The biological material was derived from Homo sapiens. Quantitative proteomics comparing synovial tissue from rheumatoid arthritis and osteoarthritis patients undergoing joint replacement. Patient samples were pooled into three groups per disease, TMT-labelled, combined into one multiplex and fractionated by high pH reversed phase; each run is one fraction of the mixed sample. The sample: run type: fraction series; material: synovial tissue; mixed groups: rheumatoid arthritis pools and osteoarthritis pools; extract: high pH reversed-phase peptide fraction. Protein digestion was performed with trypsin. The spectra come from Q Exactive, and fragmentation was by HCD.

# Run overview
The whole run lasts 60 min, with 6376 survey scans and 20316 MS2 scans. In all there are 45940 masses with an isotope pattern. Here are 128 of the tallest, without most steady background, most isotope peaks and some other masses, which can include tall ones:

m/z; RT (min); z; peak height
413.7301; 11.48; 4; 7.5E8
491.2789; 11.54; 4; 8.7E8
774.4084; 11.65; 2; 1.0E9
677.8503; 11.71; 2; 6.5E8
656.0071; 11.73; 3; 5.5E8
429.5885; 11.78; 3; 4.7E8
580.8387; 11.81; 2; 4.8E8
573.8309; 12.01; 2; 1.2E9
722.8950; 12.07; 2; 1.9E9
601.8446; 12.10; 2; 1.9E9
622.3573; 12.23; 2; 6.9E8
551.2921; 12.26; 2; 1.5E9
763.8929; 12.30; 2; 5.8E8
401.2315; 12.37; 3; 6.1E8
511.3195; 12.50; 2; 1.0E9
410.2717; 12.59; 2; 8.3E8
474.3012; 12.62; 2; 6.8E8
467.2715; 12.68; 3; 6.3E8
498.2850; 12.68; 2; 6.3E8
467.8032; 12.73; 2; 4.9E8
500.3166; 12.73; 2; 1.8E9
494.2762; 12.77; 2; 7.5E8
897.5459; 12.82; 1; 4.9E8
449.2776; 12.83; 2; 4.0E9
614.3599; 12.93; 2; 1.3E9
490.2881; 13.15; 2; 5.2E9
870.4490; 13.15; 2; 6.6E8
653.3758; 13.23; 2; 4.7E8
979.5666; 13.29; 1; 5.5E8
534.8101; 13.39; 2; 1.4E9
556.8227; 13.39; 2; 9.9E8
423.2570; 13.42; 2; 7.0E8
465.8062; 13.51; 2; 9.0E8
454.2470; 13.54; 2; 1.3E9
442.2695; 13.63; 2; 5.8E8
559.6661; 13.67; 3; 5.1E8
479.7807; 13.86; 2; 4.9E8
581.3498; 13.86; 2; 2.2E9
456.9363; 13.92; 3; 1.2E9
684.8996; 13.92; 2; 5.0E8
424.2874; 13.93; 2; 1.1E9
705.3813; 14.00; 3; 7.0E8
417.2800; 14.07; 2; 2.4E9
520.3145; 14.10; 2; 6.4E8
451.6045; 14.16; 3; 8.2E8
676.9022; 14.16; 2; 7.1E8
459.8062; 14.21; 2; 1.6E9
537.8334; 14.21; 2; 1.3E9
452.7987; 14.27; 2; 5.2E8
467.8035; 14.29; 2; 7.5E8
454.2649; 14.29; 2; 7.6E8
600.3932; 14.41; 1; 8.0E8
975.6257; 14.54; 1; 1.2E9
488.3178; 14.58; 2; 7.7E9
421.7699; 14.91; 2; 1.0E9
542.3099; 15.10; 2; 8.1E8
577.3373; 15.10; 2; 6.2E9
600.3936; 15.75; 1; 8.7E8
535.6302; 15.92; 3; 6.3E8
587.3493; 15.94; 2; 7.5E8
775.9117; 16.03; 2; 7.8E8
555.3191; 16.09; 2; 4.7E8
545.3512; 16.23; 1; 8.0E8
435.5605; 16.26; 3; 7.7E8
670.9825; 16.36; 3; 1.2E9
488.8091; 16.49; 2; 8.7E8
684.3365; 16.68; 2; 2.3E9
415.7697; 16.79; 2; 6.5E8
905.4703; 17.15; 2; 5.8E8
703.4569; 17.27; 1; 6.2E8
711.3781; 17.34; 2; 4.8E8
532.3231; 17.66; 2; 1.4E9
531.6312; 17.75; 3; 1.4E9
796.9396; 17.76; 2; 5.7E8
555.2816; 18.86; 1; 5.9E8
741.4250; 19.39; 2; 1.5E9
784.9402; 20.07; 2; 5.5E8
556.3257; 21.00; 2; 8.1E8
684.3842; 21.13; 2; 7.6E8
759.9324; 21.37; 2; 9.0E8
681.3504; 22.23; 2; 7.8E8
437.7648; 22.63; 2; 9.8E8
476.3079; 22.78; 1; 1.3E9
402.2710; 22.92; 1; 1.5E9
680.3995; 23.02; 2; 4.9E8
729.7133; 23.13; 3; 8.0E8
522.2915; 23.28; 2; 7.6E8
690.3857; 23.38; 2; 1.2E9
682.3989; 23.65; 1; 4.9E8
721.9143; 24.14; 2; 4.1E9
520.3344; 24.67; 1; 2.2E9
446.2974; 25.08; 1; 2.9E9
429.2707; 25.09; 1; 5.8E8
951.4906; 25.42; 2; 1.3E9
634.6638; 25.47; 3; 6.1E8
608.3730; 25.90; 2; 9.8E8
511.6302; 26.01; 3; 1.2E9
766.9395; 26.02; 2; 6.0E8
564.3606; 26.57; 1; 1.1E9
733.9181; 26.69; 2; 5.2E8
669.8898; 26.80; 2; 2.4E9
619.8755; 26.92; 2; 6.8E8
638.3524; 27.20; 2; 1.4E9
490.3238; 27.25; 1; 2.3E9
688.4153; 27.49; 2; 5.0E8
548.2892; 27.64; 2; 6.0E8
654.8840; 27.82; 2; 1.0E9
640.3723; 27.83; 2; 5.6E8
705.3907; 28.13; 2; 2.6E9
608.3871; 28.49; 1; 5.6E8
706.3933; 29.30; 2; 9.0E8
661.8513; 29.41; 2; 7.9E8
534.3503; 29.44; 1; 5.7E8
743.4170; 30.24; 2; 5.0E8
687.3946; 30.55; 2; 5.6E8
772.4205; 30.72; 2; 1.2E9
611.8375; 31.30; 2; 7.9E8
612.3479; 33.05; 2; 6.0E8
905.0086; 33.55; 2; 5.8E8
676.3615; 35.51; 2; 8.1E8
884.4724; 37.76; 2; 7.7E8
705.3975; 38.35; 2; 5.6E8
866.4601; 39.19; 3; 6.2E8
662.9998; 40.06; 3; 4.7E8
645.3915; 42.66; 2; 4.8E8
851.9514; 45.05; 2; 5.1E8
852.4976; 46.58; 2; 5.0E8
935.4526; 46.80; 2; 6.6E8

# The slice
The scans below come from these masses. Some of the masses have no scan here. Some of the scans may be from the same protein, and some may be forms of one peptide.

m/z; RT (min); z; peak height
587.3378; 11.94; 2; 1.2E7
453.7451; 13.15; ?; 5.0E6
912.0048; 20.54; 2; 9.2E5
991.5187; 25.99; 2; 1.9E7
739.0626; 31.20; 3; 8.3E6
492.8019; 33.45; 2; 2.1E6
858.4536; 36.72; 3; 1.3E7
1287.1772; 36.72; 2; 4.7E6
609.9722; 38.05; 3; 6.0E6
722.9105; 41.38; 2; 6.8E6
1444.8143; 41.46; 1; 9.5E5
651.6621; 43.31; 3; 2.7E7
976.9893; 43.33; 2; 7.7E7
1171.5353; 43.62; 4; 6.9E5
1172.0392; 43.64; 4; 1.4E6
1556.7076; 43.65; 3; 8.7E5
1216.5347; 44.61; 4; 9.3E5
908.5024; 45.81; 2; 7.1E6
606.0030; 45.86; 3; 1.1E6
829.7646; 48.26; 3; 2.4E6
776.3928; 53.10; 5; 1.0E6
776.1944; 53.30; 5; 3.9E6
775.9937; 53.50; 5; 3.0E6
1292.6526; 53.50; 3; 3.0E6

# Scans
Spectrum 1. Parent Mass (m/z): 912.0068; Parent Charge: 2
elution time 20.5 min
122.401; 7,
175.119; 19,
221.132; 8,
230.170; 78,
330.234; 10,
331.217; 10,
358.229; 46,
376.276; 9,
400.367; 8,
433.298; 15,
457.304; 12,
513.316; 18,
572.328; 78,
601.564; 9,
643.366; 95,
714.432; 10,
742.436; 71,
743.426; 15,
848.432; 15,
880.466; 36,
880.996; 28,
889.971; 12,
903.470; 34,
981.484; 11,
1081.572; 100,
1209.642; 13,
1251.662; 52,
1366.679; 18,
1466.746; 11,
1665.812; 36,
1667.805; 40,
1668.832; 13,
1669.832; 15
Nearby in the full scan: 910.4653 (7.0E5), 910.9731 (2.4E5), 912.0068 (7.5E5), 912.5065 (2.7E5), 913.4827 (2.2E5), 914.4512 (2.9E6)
Peptide: (tmt)-QVDAVPANGQTPIQR
Certainty: 0.99
Close rivals: none close
Identified fragments:
175.119  y1
513.316  y4
1251.662  y12
358.229  b1
457.304  b2
572.328  b3
643.366  b4
742.436  b5
1081.572  b9
1209.642  b10
330.234  a1
714.432  a5
230.170  cleaved tag

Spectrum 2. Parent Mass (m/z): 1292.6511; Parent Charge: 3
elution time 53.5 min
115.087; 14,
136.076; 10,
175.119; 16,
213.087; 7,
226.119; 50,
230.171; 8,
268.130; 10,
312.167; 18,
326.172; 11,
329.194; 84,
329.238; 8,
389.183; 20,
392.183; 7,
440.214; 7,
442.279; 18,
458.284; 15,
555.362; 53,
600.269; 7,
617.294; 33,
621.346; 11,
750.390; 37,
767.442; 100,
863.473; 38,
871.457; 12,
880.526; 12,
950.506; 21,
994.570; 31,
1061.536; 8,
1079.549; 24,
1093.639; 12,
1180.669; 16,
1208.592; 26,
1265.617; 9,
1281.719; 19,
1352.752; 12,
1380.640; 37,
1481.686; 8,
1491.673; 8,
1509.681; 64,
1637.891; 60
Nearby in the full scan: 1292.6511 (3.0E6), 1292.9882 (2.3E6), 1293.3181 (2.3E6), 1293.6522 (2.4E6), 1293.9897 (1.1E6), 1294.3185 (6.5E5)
Peptide: (tmt)-VEYELSEEGDEPQYLDLPSTATSVNIPDLLPGR
Certainty: 0.99
Close rivals: none close
Identified fragments:
175.119  y1
329.194  y3
442.279  y4
555.362  y5
767.442  y7
880.526  y8
994.570  y9
1093.639  y10
1180.669  y11
1281.719  y12
1352.752  y13
1637.891  y16
329.238  b1
458.284  b2
621.346  b3
750.390  b4
863.473  b5
950.506  b6
1079.549  b7
1208.592  b8
1265.617  b9
1380.640  b10
1509.681  b11
312.167  y3-NH3
1061.536  b7-H2O
1491.673  b11-H2O
1481.686  a11
213.087  int(PD)
226.119  int(PQ)
326.172  int(DLP)
389.183  int(PQY)
392.183  int(YLD)
440.214  int(NIPD)
617.294  int(PQYLD)
136.076  Y immonium
230.171  cleaved tag

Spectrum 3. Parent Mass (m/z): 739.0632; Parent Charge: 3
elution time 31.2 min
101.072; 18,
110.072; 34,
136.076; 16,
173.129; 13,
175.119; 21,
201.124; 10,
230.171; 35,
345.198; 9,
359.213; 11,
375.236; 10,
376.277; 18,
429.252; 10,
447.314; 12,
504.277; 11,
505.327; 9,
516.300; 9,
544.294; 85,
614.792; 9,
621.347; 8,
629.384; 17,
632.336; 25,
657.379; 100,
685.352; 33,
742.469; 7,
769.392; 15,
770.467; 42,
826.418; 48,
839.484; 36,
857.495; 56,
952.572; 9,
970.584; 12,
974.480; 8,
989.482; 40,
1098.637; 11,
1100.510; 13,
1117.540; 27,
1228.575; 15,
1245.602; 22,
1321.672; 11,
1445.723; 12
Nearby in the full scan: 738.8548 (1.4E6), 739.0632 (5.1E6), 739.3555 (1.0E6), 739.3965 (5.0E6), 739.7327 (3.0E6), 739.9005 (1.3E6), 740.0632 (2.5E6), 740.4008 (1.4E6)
Peptide: (tmt)-EGQLISIQQYGHQEVTR
Certainty: 0.99
Close rivals: none close
Identified fragments:
175.119  y1
375.236  y3
504.277  y4
632.336  y5
769.392  y6
826.418  y7
989.482  y8
1117.540  y9
1245.602  y10
1445.723  y12
359.213  b1
544.294  b3
657.379  b4
770.467  b5
857.495  b6
970.584  b7
1098.637  b8
1100.510  y9-NH3
1228.575  y10-NH3
614.792  y10-NH3^2+
839.484  b6-H2O
952.572  b7-H2O
516.300  a3
629.384  a4
742.469  a5
173.129  int(IS-CO)
201.124  int(IS)
101.072  Q immonium
110.072  H immonium
136.076  Y immonium
230.171  cleaved tag

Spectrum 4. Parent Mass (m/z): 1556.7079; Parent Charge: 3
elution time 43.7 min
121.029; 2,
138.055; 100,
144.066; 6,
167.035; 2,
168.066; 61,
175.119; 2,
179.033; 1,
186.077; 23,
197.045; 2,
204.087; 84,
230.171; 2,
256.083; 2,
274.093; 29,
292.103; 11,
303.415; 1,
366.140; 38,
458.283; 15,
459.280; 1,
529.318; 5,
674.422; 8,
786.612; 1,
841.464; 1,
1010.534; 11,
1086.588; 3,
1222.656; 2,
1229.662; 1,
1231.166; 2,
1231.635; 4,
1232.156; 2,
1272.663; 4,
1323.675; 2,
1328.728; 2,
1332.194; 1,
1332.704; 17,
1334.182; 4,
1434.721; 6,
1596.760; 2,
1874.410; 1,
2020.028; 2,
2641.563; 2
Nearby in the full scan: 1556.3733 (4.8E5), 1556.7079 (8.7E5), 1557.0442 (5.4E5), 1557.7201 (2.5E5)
Peptide: (tmt)-LDAPTNLQFVN(HexNAc4Hex5NeuAc2)ETDSTVLVR at M+2
Certainty: 0.90
Close rivals: none close
Identified fragments:
175.119  y1
674.422  y6
458.283  b2
529.318  b3
841.464  b6
1229.662  b9
1328.728  b10
138.055  ox HexNAc fragment
144.066  ox HexNAc fragment
168.066  ox HexNAc-2H2O
186.077  ox HexNAc-H2O
204.087  ox HexNAc
274.093  ox NeuAc-H2O
292.103  ox NeuAc
366.140  ox HexHexNAc
1231.166  Y0^2+
1332.704  Y1^2+
230.171  cleaved tag

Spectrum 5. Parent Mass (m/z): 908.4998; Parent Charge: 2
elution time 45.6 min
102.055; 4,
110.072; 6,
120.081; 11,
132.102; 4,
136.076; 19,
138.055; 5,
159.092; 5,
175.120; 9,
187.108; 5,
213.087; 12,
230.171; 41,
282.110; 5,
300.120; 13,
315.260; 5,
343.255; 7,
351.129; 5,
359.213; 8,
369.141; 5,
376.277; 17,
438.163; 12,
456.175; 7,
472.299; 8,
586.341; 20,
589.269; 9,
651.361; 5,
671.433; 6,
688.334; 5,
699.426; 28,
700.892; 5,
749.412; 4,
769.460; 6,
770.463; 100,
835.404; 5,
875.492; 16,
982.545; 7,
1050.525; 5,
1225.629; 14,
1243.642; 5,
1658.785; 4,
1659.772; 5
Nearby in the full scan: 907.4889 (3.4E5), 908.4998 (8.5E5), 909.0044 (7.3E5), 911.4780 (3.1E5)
Peptide: (tmt)-EINLAPDSSSVVVSGL
Certainty: 0.99
Close rivals: none close
Identified fragments:
132.102  y1
359.213  b1
472.299  b2
586.341  b3
699.426  b4
770.463  b5
982.545  b7
1243.642  b10
1225.629  b10-H2O
671.433  a4
187.108  int(SV)
213.087  int(PD)
282.110  int(PDS-H2O)
300.120  int(PDS)
102.055  E immonium
230.171  cleaved tag

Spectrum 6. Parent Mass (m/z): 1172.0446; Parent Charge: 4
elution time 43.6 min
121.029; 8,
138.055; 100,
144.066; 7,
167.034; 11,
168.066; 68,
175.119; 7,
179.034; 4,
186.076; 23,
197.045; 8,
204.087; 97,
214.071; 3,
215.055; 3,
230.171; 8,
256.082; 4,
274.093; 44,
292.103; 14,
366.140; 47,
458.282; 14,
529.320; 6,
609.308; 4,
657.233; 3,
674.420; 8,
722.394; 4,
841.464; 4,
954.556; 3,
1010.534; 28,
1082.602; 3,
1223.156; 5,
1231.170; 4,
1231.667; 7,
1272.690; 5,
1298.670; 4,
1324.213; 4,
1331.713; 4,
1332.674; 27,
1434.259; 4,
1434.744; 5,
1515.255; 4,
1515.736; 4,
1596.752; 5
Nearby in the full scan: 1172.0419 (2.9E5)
Peptide: not identified

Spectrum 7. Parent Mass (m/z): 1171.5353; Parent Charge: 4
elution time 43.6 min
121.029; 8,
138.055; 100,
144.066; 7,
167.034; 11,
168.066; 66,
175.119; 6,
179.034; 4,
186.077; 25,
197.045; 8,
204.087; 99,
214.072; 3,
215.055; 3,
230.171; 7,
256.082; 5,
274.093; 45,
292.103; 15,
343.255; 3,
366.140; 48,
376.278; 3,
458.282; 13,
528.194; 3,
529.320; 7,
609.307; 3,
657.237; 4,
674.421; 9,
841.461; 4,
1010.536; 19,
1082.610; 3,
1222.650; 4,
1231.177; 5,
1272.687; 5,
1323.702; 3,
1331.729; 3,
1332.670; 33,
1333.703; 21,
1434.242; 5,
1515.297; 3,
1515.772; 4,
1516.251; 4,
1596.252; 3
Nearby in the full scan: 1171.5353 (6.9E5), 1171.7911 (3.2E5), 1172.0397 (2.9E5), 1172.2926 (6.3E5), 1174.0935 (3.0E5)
Peptide: no peptide assigned

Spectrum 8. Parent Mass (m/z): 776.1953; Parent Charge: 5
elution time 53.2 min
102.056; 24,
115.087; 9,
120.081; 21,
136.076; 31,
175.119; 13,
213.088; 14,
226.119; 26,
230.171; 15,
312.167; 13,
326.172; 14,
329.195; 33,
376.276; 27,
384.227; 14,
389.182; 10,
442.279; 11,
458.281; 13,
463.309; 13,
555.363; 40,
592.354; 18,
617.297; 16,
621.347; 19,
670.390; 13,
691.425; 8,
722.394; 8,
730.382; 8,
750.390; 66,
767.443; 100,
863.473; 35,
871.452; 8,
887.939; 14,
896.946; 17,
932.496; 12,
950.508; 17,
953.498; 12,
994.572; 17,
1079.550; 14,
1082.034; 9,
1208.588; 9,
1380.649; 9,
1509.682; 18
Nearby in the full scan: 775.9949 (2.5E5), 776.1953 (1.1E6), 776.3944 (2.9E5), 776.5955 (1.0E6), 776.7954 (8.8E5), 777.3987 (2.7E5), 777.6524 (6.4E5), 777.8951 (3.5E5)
Peptide: (tmt)-VEYELSEEGDEPQYLDLPSTATSVNIPDLLPGR at M+1
Certainty: 0.98
Close rivals: none close
Identified fragments:
175.119  y1
329.195  y3
442.279  y4
555.363  y5
670.390  y6
767.443  y7
384.227  y7^2+
994.572  y9
458.281  b2
621.347  b3
750.390  b4
863.473  b5
950.508  b6
1079.550  b7
1208.588  b8
1380.649  b10
1509.682  b11
312.167  y3-NH3
932.496  b6-H2O
722.394  a4
213.088  int(PD)
226.119  int(PQ)
326.172  int(DLP)
389.182  int(PQY)
617.297  int(PQYLD)
730.382  int(PQYLDL)
102.056  E immonium
136.076  Y immonium
230.171  cleaved tag

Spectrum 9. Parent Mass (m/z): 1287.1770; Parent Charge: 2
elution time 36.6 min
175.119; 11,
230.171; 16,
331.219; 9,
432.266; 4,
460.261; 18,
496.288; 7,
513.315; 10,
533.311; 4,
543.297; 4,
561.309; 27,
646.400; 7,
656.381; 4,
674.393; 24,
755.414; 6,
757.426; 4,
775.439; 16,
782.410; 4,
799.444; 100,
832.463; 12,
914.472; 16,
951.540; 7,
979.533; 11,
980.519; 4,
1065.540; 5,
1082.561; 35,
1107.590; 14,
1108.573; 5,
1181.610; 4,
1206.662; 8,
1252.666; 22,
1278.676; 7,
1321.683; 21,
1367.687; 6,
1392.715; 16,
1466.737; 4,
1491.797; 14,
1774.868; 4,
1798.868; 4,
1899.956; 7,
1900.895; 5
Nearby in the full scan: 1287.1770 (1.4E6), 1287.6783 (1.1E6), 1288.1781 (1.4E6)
Peptide: (tmt)-TETITGFQVDAVPAN(deam)GQTPIQR
Certainty: 0.99
Close rivals: none close
Identified fragments:
175.119  y1
513.315  y4
799.444  y7
914.472  y8
1082.561  y10
1252.666  y12
1367.687  y13
1899.956  y18
331.219  b1
460.261  b2
561.309  b3
674.393  b4
775.439  b5
832.463  b6
979.533  b7
1107.590  b8
1206.662  b9
1321.683  b10
1392.715  b11
1491.797  b12
496.288  y4-NH3
782.410  y7-NH3
1065.540  y10-NH3
543.297  b3-H2O
656.381  b4-H2O
757.426  b5-H2O
432.266  a2
533.311  a3
646.400  a4
951.540  a7
230.171  cleaved tag

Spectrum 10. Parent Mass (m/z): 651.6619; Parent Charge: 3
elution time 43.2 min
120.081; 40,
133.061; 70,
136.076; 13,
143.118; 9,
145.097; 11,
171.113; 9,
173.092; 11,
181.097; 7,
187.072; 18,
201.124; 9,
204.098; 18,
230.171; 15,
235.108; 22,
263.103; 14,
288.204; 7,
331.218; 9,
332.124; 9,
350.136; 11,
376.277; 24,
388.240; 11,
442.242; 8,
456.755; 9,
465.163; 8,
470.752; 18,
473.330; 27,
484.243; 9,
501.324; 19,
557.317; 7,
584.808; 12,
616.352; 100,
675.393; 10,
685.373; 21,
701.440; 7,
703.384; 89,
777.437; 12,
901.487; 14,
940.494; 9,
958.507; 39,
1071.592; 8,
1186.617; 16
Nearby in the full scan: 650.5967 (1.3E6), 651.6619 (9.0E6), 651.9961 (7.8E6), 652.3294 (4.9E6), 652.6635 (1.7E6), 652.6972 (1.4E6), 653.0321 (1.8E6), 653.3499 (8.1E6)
Peptide: (tmt)-TGLDSPTGIDFSDITAN
Certainty: 0.99
Close rivals: none close
Identified fragments:
133.061  y1
204.098  y2
331.218  b1
388.240  b2
501.324  b3
616.352  b4
703.384  b5
901.487  b7
958.507  b8
1071.592  b9
1186.617  b10
187.072  y2-NH3
685.373  b5-H2O
940.494  b8-H2O
473.330  a3
675.393  a5
143.118  int(GL-CO)
145.097  int(TA-CO)
171.113  int(GL)
173.092  int(TA)
235.108  int(FS)
263.103  int(DF)
332.124  int(DFS-H2O)
350.136  int(DFS)
465.163  int(DFSD)
484.243  int(PTGID)
120.081  F immonium
230.171  cleaved tag

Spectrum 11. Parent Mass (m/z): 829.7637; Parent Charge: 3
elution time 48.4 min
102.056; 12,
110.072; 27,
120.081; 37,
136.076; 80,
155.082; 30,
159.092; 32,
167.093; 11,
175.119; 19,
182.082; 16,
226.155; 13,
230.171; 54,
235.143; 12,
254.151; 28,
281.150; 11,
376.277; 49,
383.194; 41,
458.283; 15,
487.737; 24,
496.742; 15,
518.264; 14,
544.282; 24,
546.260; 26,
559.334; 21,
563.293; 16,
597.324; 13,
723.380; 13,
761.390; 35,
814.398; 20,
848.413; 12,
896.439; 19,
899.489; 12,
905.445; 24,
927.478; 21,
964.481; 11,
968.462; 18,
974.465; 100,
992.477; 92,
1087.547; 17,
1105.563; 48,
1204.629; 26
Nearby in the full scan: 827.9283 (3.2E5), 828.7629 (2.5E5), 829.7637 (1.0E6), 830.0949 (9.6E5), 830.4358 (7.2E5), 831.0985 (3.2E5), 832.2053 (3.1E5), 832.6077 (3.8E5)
Peptide: (tmt)-EVTSDSGSIVVSGLTPGVEYVY
Certainty: 0.90
Close rivals: none close
Identified fragments:
182.082  y1
281.150  y2
458.283  b2
559.334  b3
761.390  b5
905.445  b7
992.477  b8
1105.563  b9
1204.629  b10
974.465  b8-H2O
1087.547  b9-H2O
964.481  a8
155.082  int(PG)
254.151  int(PGV)
383.194  int(PGVE)
546.260  int(PGVEY)
102.056  E immonium
136.076  Y immonium
230.171  cleaved tag

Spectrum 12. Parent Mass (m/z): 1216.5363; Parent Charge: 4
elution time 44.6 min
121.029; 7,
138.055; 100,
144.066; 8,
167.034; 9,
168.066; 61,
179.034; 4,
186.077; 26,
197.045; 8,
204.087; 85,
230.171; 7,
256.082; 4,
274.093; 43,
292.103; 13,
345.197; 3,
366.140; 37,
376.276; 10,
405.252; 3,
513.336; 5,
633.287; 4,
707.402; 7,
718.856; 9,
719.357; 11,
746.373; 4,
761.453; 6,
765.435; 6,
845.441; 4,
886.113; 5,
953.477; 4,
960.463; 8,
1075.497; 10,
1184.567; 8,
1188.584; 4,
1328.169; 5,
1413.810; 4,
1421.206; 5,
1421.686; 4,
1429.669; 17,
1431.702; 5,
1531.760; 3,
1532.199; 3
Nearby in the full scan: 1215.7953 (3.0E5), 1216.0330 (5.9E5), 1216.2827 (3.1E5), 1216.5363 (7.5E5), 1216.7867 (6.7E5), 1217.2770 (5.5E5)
Peptide: (tmt)-DQC(cam)IVDDITYNVNDTFHK(tmt) with an N-glycan of about 2206 Da, composition not settled, taking the precursor as the M+2 isotope peak
Certainty: 0.90
Close rivals: none close
Identified fragments:
376.276  y1
513.336  y2
761.453  y4
345.197  b1
633.287  b3
746.373  b4
845.441  b5
960.463  b6
1075.497  b7
1188.584  b8
138.055  ox HexNAc fragment
144.066  ox HexNAc fragment
168.066  ox HexNAc-2H2O
186.077  ox HexNAc-H2O
204.087  ox HexNAc
274.093  ox NeuAc-H2O
292.103  ox NeuAc
366.140  ox HexHexNAc
953.477  Y1^3+
1328.169  Y0^2+
230.171  cleaved tag

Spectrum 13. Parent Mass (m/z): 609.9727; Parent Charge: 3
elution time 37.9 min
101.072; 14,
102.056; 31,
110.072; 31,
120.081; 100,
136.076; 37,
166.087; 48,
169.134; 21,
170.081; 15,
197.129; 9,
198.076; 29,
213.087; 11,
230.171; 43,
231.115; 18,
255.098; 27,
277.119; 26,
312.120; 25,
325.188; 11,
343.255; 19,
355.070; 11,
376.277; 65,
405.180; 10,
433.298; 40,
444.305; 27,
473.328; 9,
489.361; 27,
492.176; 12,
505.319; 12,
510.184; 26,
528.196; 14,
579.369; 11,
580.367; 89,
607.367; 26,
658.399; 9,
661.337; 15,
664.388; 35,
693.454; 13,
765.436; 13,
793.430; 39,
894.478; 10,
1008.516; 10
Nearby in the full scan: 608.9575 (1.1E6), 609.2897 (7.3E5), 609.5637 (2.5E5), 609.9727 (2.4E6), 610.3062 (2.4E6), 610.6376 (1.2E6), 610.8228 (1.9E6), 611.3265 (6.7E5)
Peptide: (tmt)-ITYGETGGNSPVQEF
Certainty: 0.99
Close rivals: none close
Identified fragments:
166.087  y1
343.255  b1
444.305  b2
607.367  b3
664.388  b4
793.430  b5
894.478  b6
1008.516  b8
277.119  y2-H2O
405.180  y3-H2O
579.369  a3
765.436  a5
325.188  int(PVQ)
101.072  Q immonium
102.056  E immonium
120.081  F immonium
136.076  Y immonium
230.171  cleaved tag

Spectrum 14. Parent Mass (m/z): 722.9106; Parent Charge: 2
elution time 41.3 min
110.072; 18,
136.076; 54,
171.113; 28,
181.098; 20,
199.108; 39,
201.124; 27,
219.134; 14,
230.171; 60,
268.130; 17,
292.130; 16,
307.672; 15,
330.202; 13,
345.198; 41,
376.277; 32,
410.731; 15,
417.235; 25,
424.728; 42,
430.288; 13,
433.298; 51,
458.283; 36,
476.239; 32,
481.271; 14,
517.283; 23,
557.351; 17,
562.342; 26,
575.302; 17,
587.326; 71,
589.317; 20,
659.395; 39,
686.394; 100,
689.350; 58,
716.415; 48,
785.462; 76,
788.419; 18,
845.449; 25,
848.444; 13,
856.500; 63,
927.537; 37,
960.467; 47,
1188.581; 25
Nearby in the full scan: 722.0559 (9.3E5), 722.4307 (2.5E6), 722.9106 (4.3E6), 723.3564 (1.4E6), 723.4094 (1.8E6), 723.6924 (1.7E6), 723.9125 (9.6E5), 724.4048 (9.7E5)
Peptide: (tmt)-DLEVVAATPTSL
Certainty: 0.99
Close rivals: none close
Identified fragments:
219.134  y2
417.235  y4
589.317  y6
345.198  b1
458.283  b2
587.326  b3
686.394  b4
785.462  b5
856.500  b6
927.537  b7
201.124  y2-H2O
430.288  a2
230.171  cleaved tag

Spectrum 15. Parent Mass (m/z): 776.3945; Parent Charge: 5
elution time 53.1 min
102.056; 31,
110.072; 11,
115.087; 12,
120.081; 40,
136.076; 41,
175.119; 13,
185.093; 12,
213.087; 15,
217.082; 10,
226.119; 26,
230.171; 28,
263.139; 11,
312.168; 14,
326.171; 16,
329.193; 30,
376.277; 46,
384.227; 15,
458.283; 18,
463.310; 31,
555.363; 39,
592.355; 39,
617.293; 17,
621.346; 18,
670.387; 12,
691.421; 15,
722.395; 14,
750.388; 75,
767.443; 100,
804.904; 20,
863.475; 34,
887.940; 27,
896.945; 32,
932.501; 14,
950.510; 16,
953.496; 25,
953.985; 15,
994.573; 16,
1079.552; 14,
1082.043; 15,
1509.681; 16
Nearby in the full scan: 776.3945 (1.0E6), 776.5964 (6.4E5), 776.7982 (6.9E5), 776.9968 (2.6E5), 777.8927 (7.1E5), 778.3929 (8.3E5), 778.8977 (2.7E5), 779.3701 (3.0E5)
Peptide: (tmt)-VEYELSEEGDEPQYLDLPSTATSVNIPDLLPGR at M+2
Certainty: 0.90
Close rivals: none close
Identified fragments:
175.119  y1
329.193  y3
555.363  y5
670.387  y6
767.443  y7
384.227  y7^2+
994.573  y9
458.283  b2
621.346  b3
750.388  b4
863.475  b5
950.510  b6
1079.552  b7
1509.681  b11
312.168  y3-NH3
932.501  b6-H2O
722.395  a4
185.093  int(PS)
213.087  int(PD)
217.082  int(SE)
226.119  int(PQ)
326.171  int(DLP)
617.293  int(PQYLD)
102.056  E immonium
136.076  Y immonium
230.171  cleaved tag

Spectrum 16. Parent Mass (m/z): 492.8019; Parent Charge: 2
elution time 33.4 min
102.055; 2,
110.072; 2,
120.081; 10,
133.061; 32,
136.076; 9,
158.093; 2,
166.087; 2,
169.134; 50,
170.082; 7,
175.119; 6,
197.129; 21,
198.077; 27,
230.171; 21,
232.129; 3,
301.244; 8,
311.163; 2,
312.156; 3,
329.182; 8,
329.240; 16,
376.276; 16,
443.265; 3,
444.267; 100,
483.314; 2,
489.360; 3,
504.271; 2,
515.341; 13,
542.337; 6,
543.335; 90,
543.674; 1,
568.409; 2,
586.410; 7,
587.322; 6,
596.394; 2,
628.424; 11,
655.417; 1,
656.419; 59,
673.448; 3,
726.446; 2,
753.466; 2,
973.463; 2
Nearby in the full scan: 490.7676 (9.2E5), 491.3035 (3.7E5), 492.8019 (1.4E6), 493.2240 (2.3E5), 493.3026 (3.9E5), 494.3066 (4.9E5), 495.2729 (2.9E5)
Peptide: (tmt)-VDVIPVN
Certainty: 0.99
Close rivals: none close
Identified fragments:
133.061  y1
232.129  y2
329.182  y3
329.240  b1
444.267  b2
543.335  b3
656.419  b4
753.466  b5
312.156  y3-NH3
301.244  a1
515.341  a3
628.424  a4
169.134  int(PV-CO)
197.129  int(PV)
230.171  cleaved tag

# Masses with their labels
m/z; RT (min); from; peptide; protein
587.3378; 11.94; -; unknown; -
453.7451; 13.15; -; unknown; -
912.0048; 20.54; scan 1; (tmt)-QVDAVPANGQTPIQR; FN1
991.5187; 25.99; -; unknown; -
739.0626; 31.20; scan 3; (tmt)-EGQLISIQQYGHQEVTR; FN1
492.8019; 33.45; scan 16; (tmt)-VDVIPVN; FN1
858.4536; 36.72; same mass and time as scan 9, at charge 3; (tmt)-TETITGFQVDAVPAN(deam)GQTPIQR; FN1
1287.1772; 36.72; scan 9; (tmt)-TETITGFQVDAVPAN(deam)GQTPIQR; FN1
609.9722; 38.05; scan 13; (tmt)-ITYGETGGNSPVQEF; FN1
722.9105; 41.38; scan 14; (tmt)-DLEVVAATPTSL; FN1
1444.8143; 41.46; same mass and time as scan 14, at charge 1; (tmt)-DLEVVAATPTSL; FN1
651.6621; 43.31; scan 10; (tmt)-TGLDSPTGIDFSDITAN; FN1
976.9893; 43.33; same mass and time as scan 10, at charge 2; (tmt)-TGLDSPTGIDFSDITAN; FN1
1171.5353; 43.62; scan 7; unknown; -
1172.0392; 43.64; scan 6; unknown; -
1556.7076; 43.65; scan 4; (tmt)-LDAPTNLQFVN(HexNAc4Hex5NeuAc2)ETDSTVLVR at M+2; FN1
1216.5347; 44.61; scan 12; (tmt)-DQC(cam)IVDDITYNVNDTFHK(tmt) carrying about 2206 Da of N-glycan of unsettled composition, taking the precursor as the M+2 isotope peak; FN1
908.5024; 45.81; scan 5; (tmt)-EINLAPDSSSVVVSGL; FN1
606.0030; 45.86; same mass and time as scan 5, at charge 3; (tmt)-EINLAPDSSSVVVSGL; FN1
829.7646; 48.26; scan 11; (tmt)-EVTSDSGSIVVSGLTPGVEYVY; FN1
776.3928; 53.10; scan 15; (tmt)-VEYELSEEGDEPQYLDLPSTATSVNIPDLLPGR at M+2; FN1
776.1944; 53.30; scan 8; (tmt)-VEYELSEEGDEPQYLDLPSTATSVNIPDLLPGR at M+1; FN1
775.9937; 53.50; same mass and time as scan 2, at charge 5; (tmt)-VEYELSEEGDEPQYLDLPSTATSVNIPDLLPGR; FN1
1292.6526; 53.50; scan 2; (tmt)-VEYELSEEGDEPQYLDLPSTATSVNIPDLLPGR; FN1

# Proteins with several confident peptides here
- Scans 1, 2, 3, 4, 5, 8, 9, 10, 11, 12, 13, 14, 15 and 16: 12 peptides of Fibronectin (FN1, P02751). These scans cover residues 516-533, 678-694, 752-784, 939-945, 997-1016, 1130-1151, 1447-1463, 1544-1555, 1571-1585, 1858-1873 and 1929-1950 of its 2477 residues.